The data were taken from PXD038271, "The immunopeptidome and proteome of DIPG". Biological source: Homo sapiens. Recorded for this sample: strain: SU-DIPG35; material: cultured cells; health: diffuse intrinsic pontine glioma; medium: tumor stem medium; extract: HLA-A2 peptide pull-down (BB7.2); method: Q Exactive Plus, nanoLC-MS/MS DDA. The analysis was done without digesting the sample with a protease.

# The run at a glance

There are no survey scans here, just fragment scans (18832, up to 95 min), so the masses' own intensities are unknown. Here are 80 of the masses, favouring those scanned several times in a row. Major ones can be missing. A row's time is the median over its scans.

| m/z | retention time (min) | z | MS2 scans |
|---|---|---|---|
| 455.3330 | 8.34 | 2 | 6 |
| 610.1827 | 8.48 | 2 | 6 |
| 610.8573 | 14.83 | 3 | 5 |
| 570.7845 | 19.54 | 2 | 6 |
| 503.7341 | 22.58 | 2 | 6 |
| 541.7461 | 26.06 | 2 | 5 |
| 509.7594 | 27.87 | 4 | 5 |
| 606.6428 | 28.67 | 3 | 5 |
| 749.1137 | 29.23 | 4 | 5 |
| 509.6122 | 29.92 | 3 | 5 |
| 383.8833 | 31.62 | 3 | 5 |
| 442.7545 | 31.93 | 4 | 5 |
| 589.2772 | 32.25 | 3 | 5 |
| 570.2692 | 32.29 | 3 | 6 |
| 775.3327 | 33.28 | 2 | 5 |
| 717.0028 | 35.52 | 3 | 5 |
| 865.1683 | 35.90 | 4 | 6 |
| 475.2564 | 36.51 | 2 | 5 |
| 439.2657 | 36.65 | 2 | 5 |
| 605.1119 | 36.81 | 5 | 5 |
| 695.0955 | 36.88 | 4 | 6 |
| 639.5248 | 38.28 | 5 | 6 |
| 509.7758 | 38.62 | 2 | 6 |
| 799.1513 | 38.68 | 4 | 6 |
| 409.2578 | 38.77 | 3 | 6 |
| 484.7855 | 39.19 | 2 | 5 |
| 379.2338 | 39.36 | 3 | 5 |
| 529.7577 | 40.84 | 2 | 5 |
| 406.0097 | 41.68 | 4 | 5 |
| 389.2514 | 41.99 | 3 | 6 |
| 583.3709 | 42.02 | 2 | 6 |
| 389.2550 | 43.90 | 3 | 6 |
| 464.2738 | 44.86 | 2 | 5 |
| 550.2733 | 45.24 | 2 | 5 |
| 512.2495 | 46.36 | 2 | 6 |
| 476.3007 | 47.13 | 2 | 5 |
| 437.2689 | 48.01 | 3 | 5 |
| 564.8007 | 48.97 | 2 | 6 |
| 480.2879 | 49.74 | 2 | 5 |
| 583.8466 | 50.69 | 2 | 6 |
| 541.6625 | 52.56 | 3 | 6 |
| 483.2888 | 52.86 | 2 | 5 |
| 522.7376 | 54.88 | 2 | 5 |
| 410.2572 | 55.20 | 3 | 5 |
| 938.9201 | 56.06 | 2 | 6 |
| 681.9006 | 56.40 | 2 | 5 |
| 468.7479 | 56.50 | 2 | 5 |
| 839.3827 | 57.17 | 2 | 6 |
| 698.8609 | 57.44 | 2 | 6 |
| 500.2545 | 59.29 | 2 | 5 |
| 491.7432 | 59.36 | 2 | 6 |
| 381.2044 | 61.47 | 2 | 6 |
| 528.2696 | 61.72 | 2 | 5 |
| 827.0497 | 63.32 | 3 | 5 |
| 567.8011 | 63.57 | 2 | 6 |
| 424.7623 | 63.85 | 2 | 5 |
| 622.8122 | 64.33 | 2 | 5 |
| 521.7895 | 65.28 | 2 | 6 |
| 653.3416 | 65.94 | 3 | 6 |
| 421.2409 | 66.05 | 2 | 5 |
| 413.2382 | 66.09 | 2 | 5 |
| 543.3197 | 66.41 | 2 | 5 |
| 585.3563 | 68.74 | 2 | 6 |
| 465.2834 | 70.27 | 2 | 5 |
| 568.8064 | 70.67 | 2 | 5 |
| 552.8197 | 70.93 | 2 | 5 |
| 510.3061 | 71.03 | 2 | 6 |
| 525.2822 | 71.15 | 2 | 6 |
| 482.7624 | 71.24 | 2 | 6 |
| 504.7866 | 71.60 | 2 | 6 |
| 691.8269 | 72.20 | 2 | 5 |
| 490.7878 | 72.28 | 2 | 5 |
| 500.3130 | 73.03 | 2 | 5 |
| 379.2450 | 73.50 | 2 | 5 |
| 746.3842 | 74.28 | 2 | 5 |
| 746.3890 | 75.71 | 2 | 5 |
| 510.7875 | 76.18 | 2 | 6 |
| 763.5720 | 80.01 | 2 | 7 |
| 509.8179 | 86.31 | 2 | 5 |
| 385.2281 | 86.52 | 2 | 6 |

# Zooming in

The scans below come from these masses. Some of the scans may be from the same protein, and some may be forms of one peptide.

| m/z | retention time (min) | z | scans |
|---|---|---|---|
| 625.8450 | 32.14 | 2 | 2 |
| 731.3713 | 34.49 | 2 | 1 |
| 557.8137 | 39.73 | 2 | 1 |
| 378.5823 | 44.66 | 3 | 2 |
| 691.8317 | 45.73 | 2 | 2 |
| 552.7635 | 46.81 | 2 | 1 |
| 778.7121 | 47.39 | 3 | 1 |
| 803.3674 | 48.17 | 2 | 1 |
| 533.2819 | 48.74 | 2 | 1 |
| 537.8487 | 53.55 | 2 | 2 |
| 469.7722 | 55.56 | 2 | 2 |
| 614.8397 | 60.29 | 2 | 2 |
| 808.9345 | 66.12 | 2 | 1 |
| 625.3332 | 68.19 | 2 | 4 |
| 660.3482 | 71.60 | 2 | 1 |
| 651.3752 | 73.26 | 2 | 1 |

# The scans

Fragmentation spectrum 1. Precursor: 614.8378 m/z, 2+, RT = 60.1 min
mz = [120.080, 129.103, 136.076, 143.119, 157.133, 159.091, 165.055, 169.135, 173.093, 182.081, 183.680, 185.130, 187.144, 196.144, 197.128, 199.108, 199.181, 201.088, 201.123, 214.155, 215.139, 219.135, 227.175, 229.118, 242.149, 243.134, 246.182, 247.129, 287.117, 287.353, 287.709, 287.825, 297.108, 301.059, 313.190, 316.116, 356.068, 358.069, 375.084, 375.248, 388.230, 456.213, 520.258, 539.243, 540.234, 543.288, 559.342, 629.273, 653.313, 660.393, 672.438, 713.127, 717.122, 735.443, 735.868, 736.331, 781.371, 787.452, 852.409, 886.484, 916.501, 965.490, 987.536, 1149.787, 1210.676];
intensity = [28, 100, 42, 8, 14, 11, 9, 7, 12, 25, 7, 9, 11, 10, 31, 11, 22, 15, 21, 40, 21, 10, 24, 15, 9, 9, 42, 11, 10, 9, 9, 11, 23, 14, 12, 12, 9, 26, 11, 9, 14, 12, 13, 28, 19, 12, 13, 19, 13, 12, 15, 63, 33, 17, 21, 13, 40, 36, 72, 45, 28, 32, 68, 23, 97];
Matched peaks:
mz,ion
852.409,b8-H2O
987.536,y9
246.182,y2
214.155,a2
781.371,b7-H2O
787.452,y7
965.490,b9-H2O
916.501,y8
539.243,b5-H2O
540.234,b5-NH3
672.438,y6
559.342,y5
653.313,b6-NH3
316.116,int. AED
313.190,b3
242.149,b2
Proposed sequence: QLAEDIEALKV (confidence 99%)

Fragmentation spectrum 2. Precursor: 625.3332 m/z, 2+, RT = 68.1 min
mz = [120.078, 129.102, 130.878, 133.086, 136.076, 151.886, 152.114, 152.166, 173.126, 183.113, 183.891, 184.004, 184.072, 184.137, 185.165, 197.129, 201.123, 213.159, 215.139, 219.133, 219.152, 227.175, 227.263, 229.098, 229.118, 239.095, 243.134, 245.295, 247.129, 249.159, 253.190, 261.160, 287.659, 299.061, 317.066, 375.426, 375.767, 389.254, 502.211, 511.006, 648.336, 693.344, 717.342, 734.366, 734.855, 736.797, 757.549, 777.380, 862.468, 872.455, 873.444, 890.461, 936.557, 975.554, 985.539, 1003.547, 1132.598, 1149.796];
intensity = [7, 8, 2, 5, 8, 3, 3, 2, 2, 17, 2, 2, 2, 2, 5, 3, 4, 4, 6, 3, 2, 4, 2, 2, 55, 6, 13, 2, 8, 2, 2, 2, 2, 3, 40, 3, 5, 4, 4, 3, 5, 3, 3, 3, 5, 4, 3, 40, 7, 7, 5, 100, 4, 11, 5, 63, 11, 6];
Matched peaks:
mz,ion
890.461,b8
1003.547,b9
229.118,y2-H2O
777.380,b7
243.134,int. EL
975.554,a9
1132.598,b10
247.129,y2
872.455,b8-H2O
862.468,a8
120.078,imm(F)
215.139,int. EL-CO
873.444,b8-NH3
648.336,b6
985.539,b9-H2O
389.254,b3
227.175,int. LL
261.160,int. LF
Proposed sequence: KLFSGDELLEV (confidence 99%)

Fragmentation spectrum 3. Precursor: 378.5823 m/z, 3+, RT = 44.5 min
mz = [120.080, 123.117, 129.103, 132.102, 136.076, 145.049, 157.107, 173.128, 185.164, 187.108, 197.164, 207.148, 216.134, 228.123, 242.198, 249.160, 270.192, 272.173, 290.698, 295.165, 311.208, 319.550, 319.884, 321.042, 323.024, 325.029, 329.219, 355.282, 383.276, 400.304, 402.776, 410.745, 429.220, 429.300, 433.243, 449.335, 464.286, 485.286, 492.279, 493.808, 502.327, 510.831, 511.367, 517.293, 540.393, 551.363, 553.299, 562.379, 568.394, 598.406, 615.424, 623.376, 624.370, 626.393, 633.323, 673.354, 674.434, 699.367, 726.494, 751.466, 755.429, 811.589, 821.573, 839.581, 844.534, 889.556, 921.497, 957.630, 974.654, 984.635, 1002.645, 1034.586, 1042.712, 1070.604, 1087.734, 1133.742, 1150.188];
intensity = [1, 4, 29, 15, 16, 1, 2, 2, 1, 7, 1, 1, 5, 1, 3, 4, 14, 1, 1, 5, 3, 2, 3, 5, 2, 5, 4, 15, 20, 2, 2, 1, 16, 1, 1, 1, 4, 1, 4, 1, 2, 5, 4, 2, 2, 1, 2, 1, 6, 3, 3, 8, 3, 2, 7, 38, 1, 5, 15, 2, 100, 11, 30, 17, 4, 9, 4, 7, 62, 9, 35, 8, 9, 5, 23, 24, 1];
Matched peaks:
mz,ion
974.654,a8
1002.645,b8
821.573,b7-H2O
1133.742,p
383.276,b3
839.581,b7
136.076,imm(Y)
726.494,b6
132.102,y1
355.282,a3
270.192,b2
811.589,a7
984.635,b8-H2O
623.376,y5
295.165,y2
511.367,b4
492.279,int. SKLY
329.219,int. LKS
242.198,a2
311.208,int. LKS-H2O
598.406,b5
751.466,y6
290.698,b5-H2O²⁺
Proposed sequence: RLLKSKLYL (confidence 99%)

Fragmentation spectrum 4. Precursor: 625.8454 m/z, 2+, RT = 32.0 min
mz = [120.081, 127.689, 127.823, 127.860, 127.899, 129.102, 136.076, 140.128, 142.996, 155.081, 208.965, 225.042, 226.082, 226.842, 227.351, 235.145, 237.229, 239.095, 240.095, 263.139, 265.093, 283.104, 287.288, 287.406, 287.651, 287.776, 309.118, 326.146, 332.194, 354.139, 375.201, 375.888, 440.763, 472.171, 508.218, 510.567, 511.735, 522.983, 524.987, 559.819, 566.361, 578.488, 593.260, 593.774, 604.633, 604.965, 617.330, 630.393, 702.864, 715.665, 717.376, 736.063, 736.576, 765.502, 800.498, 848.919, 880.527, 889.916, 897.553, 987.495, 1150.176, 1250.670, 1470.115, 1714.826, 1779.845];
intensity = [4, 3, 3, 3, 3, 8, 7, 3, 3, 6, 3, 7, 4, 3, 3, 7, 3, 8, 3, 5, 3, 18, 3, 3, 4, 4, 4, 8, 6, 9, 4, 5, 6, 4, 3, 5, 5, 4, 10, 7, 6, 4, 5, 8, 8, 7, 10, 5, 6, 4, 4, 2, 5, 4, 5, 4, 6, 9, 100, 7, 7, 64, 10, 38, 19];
Matched peaks:
mz,ion
897.553,y9
283.104,b3
617.330,p-NH3²⁺
354.139,b4
326.146,a4
559.819,b12²⁺
880.527,y9-NH3
440.763,y9-NH3²⁺
332.194,y3
630.393,y6
800.498,y8
226.082,b2
508.218,b6
265.093,b3-H2O
Proposed sequence: [Gln->pyro-Glu]-QNGAPGIAKVKAN (confidence 99%)

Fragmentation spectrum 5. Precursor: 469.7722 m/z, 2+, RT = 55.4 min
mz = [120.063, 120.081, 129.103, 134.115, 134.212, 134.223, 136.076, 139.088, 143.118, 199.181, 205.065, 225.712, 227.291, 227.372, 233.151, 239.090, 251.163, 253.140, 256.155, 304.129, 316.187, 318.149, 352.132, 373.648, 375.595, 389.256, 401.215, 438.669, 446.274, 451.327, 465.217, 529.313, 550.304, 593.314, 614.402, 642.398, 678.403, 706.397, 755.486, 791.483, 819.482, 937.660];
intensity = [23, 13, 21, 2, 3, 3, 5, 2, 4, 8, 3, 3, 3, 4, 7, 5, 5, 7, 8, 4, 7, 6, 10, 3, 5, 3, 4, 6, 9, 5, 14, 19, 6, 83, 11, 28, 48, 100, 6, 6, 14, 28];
Matched peaks:
mz,ion
706.397,b6
593.314,b5
678.403,a6
642.398,b6-CH4SO
529.313,b5-CH4SO
465.217,int. LFGM[Oxidation]
819.482,b7
120.081,imm(F)
352.132,int. FGM[Oxidation]
446.274,b4
233.151,y2
791.483,a7
755.486,b7-CH4SO
318.149,int. GM[Oxidation]I
205.065,int. GM[Oxidation]
389.256,b3
Proposed sequence: KLFGM[Oxidation]IIT (confidence 90%)

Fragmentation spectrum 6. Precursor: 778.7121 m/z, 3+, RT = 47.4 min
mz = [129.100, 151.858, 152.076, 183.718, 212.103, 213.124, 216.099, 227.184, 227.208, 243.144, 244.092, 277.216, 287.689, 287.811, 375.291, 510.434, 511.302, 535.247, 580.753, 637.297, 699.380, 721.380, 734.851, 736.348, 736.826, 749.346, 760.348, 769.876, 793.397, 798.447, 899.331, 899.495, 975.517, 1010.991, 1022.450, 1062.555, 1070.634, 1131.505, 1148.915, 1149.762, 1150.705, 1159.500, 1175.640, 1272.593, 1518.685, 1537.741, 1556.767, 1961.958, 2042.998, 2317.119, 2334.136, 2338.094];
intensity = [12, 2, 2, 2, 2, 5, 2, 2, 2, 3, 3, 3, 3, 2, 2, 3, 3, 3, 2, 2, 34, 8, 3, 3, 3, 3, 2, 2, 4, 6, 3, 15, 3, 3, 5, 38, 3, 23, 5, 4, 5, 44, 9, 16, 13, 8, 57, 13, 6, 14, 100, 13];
Matched peaks:
mz,ion
2334.136,p
1159.500,b11
1062.555,y9
699.380,y6
1131.505,a11
1272.593,b12
899.495,y8
1518.685,b14-H2O
1175.640,y10
798.447,y7
1022.450,b10
793.397,y14²⁺
243.144,int. GGK
535.247,b5
749.346,b7
244.092,b3
216.099,a3
760.348,b14-NH3²⁺
Proposed sequence: [Acetyl]-SGGKYVDSEGHLYTVPIREQG (confidence 90%)

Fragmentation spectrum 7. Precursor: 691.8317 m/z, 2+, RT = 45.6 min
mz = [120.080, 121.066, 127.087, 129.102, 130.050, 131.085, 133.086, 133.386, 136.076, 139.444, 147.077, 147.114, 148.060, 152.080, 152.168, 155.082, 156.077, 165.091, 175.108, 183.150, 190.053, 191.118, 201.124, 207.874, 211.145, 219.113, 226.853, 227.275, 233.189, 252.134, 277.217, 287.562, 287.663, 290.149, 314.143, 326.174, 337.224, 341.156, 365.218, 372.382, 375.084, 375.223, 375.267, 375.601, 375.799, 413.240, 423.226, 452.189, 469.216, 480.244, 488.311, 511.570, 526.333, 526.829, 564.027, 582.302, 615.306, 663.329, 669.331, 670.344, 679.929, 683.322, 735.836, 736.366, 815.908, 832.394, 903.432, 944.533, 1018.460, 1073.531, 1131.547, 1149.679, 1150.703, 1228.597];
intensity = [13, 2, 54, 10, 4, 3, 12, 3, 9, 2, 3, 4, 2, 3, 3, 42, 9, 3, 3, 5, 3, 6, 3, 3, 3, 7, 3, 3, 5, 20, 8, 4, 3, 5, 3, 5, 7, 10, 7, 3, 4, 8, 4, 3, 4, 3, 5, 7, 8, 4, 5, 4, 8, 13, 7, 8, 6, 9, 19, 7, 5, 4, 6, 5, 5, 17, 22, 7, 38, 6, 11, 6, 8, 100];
Matched peaks:
mz,ion
1228.597,y11
127.087,a2
155.082,b2
1018.460,y9
903.432,y8
252.134,b3
669.331,y6
832.394,y7
1131.547,y10
341.156,y3
663.329,y12²⁺
156.077,y1
136.076,imm(Y)
469.216,y4
582.302,y5
337.224,a4
452.189,y4-NH3
365.218,b4
183.150,int. PL-CO
326.174,int. PLD
423.226,int. PPLD
683.322,p-NH3²⁺
480.244,b5
211.145,int. PL
314.143,int. QGQ
201.124,int. SI
Proposed sequence: GPPLDAYSIQGQH (confidence 99%)

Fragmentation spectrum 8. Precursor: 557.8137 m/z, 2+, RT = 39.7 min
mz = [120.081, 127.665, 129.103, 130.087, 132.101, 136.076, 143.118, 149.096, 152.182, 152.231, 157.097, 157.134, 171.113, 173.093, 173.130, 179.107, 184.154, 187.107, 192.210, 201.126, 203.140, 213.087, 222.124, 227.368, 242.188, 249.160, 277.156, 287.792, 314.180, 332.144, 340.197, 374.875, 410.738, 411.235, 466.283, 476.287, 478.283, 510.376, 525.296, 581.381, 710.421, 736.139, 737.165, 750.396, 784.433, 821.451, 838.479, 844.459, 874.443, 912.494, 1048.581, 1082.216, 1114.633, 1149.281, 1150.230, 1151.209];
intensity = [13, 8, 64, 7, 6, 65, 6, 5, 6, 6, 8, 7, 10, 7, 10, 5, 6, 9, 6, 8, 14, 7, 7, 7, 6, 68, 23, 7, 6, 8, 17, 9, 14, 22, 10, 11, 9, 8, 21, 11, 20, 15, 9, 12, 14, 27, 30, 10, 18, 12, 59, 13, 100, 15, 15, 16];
Matched peaks:
mz,ion
1114.633,p
249.160,a2
136.076,imm(Y)
838.479,y7
821.451,y7-NH3
277.156,b2
411.235,y7-NH3²⁺
710.421,y6
340.197,y3
203.140,y2
410.738,y7-H2O²⁺
912.494,b7
476.287,y8²⁺
581.381,y5
132.101,y1
Proposed sequence: YLQEKLHAL (confidence 99%)

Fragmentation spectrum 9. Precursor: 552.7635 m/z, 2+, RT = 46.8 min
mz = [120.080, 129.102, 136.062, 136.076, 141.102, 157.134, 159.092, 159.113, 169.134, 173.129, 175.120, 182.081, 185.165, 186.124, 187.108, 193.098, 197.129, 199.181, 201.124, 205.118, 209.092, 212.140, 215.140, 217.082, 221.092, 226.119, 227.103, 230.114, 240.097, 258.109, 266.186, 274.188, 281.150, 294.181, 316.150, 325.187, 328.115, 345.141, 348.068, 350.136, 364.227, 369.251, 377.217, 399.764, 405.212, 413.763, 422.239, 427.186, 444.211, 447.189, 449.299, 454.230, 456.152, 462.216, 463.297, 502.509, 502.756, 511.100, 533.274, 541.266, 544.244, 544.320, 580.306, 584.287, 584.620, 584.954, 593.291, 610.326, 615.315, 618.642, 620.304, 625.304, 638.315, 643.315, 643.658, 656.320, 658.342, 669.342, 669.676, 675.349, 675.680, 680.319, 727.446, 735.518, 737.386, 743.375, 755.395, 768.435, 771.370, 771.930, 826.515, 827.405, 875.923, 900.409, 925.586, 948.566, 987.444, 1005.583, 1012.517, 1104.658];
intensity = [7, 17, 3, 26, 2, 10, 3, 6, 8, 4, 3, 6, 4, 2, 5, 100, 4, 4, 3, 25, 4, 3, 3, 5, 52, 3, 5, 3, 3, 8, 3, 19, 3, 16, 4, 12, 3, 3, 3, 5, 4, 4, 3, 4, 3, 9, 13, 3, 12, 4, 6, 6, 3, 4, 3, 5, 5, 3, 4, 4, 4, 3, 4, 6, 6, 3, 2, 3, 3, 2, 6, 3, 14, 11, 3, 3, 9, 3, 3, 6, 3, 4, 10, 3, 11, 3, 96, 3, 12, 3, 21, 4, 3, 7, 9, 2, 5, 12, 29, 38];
Matched peaks:
mz,ion
193.098,a2
755.395,y7
221.092,b2
136.076,imm(Y)
205.118,y2
294.181,int. PPV
638.315,int. PPVQES
422.239,int. PPVQ
325.187,int. PVQ
444.211,y4-H2O
771.370,b7
643.315,b6
737.386,y7-H2O
658.342,y6
169.134,int. PV-CO
258.109,int. QE
900.409,b8
454.230,int. PVQE
187.108,y2-H2O
350.136,b3
227.103,int. EP
217.082,int. ES
987.444,b9
209.092,int. EP-H2O
462.216,y4
541.266,int. PVQES
544.244,b5
316.150,y3-H2O
447.189,b4
197.129,int. PV
345.141,int. QES
743.375,a7
230.114,int. QE-CO
615.315,a6
240.097,int. QE-H2O
625.304,b6-H2O
Proposed sequence: GYEPPVQESV (confidence 99%)

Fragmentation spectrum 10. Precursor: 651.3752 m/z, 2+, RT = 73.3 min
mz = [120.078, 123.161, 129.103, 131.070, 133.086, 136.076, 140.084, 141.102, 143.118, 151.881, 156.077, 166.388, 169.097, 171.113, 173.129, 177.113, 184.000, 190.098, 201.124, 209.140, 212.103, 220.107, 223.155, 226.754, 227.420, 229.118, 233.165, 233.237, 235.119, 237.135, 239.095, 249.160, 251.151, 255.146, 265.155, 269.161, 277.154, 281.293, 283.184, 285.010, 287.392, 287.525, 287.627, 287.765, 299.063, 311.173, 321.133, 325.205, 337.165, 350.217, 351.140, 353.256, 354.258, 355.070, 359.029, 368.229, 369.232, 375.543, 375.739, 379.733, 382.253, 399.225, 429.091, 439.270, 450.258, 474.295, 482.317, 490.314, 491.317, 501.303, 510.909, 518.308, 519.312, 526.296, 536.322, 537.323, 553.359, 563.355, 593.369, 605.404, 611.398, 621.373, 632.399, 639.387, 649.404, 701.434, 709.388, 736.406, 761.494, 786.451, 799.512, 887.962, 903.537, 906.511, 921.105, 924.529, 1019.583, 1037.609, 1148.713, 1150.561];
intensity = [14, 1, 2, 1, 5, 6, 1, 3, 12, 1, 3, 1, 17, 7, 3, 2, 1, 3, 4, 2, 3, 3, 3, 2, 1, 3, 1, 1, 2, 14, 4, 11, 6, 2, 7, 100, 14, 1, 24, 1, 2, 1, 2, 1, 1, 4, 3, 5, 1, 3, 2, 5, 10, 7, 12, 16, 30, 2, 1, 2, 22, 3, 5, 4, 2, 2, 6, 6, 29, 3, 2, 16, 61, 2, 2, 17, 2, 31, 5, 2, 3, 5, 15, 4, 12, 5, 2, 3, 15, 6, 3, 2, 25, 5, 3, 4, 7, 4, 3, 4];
Matched peaks:
mz,ion
519.312,b10²⁺
903.537,y8
120.078,imm(F)
143.118,a2
1019.583,b10-H2O
171.113,b2
265.155,y2
906.511,b9-H2O
593.369,y5
924.529,b9
639.387,int. PNVKSI
1037.609,b10
311.173,int. PNV
439.270,int. PNVK
399.225,b4
709.388,b7
Proposed sequence: GLLDPNVKSIFV (confidence 90%)

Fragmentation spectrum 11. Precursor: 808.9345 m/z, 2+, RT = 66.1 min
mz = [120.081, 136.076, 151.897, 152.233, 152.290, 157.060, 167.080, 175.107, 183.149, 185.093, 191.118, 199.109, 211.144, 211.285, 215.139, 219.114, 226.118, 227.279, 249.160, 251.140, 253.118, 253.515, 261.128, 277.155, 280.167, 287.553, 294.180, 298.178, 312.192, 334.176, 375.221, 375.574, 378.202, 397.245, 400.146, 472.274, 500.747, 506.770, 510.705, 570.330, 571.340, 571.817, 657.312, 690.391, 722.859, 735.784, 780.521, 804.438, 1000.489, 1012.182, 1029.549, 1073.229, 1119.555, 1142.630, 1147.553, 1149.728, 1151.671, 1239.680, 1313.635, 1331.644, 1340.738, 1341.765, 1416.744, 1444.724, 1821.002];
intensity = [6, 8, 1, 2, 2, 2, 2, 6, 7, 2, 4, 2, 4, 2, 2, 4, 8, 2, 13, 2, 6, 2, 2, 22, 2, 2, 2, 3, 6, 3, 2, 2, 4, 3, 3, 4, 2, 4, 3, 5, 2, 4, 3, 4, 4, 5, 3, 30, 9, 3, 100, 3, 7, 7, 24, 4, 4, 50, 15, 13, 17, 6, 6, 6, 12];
Matched peaks:
mz,ion
1029.549,y9
1239.680,y11
804.438,y7
277.155,b2
1340.738,y12
249.160,a2
226.118,int. PQ
136.076,imm(Y)
1142.630,y10
183.149,int. PL-CO
253.118,y2
120.081,imm(F)
312.192,int. LTP
570.330,b5-H2O
378.202,b3
506.770,y9-NH3²⁺
211.144,int. PL
571.817,y10²⁺
294.180,int. LTP-H2O
199.109,int. TP
215.139,int. LT
Proposed sequence: YLTPLPQPNRALSF (confidence 90%)
Probable second peptide in the scan: FAGDDAPRAVFPSIVG, 2+, precursor 809.91. Ions: y2 175.107, b2 219.114, y4 375.221, y5 472.274, b10 1000.489, b11 1147.553, b13 1331.644, b14 1444.724

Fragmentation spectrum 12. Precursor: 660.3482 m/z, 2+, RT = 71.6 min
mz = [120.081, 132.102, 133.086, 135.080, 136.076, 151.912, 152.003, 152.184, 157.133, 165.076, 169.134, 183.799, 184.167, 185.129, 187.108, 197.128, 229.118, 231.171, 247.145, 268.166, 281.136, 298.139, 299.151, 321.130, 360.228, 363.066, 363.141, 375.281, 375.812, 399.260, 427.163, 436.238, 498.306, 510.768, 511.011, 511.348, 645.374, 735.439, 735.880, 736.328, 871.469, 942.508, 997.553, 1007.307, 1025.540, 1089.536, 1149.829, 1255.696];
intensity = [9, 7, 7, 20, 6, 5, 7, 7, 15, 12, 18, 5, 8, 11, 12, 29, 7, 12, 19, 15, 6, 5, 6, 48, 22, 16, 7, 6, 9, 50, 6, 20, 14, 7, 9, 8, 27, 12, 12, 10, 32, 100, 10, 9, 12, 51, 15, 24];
Matched peaks:
mz,ion
942.508,b8
1089.536,b9
871.469,b7
645.374,b5
436.238,b7²⁺
498.306,b4
1025.540,b9-CH4SO
231.171,y2
120.081,imm(F)
132.102,y1
298.139,int. PEA
Proposed sequence: RLLDFPEAM[Oxidation]VL (confidence 99%)

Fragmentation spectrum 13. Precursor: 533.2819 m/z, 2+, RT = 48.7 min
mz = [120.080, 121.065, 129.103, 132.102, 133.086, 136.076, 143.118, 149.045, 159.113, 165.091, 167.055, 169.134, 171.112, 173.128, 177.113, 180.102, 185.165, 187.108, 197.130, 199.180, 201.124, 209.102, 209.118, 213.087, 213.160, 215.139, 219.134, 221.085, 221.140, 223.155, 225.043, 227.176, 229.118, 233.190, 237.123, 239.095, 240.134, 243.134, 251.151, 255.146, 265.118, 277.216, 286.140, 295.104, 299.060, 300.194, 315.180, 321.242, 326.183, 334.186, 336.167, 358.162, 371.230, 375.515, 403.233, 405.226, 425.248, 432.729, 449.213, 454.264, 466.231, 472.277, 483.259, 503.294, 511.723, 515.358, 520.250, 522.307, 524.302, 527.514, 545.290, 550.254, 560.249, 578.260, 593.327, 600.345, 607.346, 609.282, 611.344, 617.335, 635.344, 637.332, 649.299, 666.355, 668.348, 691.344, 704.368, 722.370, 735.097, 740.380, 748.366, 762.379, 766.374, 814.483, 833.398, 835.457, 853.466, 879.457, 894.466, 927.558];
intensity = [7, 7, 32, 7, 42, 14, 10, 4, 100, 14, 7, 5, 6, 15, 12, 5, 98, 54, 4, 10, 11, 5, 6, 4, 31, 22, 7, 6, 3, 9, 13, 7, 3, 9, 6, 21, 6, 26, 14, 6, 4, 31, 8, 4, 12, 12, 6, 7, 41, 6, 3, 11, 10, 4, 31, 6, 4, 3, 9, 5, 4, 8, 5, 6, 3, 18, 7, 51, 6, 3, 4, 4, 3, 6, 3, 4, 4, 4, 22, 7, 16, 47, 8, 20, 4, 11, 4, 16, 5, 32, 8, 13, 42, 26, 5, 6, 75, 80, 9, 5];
Matched peaks:
mz,ion
159.113,a2
879.457,y8
187.108,b2
522.307,y5
637.332,y6
766.374,y7
326.183,y3
740.380,b7
722.370,b7-H2O
300.194,b3
358.162,int. LED
449.213,int. DPVH
748.366,y7-H2O
405.226,int. PVHA
171.112,y2-H2O
334.186,int. PVH
425.248,y4
Proposed sequence: SVLEDPVHAV (confidence 99%)

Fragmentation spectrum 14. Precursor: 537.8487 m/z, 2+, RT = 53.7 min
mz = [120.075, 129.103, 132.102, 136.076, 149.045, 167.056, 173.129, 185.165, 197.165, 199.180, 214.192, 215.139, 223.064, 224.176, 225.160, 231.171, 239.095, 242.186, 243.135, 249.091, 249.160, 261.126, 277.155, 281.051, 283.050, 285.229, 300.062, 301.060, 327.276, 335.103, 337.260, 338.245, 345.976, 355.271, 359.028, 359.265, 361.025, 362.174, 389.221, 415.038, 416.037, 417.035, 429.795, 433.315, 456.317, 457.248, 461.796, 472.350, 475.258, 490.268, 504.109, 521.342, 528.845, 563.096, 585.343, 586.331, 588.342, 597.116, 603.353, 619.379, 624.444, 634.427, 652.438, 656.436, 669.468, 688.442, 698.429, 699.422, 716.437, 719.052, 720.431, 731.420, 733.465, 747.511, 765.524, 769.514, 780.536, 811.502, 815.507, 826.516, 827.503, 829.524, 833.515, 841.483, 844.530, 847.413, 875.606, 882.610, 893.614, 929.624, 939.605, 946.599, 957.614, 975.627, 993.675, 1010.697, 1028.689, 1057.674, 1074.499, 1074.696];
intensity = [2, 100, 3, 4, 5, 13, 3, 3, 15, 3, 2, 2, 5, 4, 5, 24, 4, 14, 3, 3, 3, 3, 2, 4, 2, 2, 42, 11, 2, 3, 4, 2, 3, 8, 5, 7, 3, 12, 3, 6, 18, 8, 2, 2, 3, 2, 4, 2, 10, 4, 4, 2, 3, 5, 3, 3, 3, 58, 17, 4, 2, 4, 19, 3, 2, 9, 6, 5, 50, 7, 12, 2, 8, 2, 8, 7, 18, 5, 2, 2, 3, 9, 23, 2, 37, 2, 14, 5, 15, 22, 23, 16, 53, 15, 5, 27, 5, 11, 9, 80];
Matched peaks:
mz,ion
1074.696,p
716.437,b6
844.530,b7
231.171,y2
833.515,y7
242.186,b2
720.431,y6
362.174,int. TPY
475.258,int. LTPY
688.442,a6
355.271,b3
359.265,y3
698.429,b6-H2O
225.160,b2-NH3
619.379,y5
224.176,b2-H2O
490.268,int. TPYK
136.076,imm(Y)
337.260,b3-H2O
456.317,b4
827.503,b7-NH3
132.102,y1
389.221,int. PYK
528.845,p-H2O²⁺
815.507,y7-H2O
214.192,a2
826.516,b7-H2O
338.245,b3-NH3
327.276,a3
Proposed sequence: LKLTPYKVL (confidence 50%); KLLTPYKVL (confidence 50%)

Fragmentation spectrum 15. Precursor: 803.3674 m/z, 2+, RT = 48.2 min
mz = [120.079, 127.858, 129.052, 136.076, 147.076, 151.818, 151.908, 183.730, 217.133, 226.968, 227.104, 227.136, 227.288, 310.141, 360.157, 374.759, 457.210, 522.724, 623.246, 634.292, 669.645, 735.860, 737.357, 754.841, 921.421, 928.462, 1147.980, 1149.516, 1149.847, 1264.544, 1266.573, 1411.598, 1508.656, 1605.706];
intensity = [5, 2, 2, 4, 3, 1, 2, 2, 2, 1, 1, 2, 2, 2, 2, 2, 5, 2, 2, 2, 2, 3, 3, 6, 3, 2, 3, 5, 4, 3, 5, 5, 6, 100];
Matched peaks:
mz,ion
1508.656,y13
754.841,y13²⁺
1266.573,b11
1149.516,y10
1411.598,y12
120.079,imm(F)
457.210,b4
1264.544,y11
Proposed sequence: PPFDTQPRPDDSFS (confidence 90%)

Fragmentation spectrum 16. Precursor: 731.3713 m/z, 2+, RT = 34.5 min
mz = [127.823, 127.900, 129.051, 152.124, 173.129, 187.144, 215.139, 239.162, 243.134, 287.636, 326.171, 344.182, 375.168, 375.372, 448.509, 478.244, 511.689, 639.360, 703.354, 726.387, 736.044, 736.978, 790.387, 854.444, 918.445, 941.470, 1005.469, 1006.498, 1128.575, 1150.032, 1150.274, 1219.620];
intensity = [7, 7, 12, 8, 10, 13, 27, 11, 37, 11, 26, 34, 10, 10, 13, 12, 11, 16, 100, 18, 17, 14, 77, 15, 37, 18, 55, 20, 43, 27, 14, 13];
Matched peaks:
mz,ion
703.354,y6
790.387,y7
1005.469,y9
243.134,b2
918.445,y8
344.182,b3
215.139,a2
326.171,b3-H2O
726.387,y7-CH4SO
639.360,y6-CH4SO
854.444,y8-CH4SO
478.244,y4
Proposed sequence: LETLSQSPQGRVM[Oxidation] (confidence 99%)

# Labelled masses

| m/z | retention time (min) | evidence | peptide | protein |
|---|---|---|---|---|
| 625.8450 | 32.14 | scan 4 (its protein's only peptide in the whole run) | [Gln->pyro-Glu]-QNGAPGIAKVKAN | ELOVL1 (rests on one peptide) |
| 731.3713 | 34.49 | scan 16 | LETLSQSPQGRVM[Oxidation] | PCBP1 |
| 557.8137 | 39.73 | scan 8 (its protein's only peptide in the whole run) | YLQEKLHAL | CEP290 (rests on one peptide) |
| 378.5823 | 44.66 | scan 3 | RLLKSKLYL | MGST1 |
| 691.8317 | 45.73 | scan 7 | GPPLDAYSIQGQH | PCBP1 |
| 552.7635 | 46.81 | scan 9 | GYEPPVQESV | RPS3A |
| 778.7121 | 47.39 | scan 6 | [Acetyl]-SGGKYVDSEGHLYTVPIREQG | CAV1 |
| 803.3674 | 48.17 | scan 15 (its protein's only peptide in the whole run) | PPFDTQPRPDDSFS | GRAMD1A (rests on one peptide) |
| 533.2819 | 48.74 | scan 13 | SVLEDPVHAV | SEC61A1 |
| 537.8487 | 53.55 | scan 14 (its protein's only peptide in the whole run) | LKLTPYKVL (uncertain) | PIK3C3, if the peptide is right (rests on one peptide) |
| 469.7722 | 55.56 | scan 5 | KLFGM[Oxidation]IIT | SEC61A1 (or a close relative) |
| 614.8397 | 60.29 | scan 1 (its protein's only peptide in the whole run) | QLAEDIEALKV | TMCC3 (rests on one peptide) |
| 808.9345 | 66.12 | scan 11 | YLTPLPQPNRALSF | MGST1 |
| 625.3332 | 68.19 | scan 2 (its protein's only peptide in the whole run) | KLFSGDELLEV | MPDZ (rests on one peptide) |
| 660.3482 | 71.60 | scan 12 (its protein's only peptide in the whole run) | RLLDFPEAM[Oxidation]VL | CUL9 (rests on one peptide) |
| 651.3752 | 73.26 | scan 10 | GLLDPNVKSIFV | ERI3 |

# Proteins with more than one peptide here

- Scans 3 and 11: 2 peptides of Microsomal glutathione S-transferase 1 (MGST1, P10620). These scans cover residues 121-134 and 147-155 of its 155 residues.
- Scans 5 and 13: 2 peptides of Protein transport protein Sec61 subunit alpha isoform 1 (SEC61A1, P61619). These scans cover residues 117-124 and 353-362 of its 476 residues. 1 of the peptides could also come from a close relative.
- Scans 7 and 16: 2 peptides of Poly(rC)-binding protein 1 (PCBP1, Q15365). These scans cover residues 167-179 and 216-228 of its 356 residues.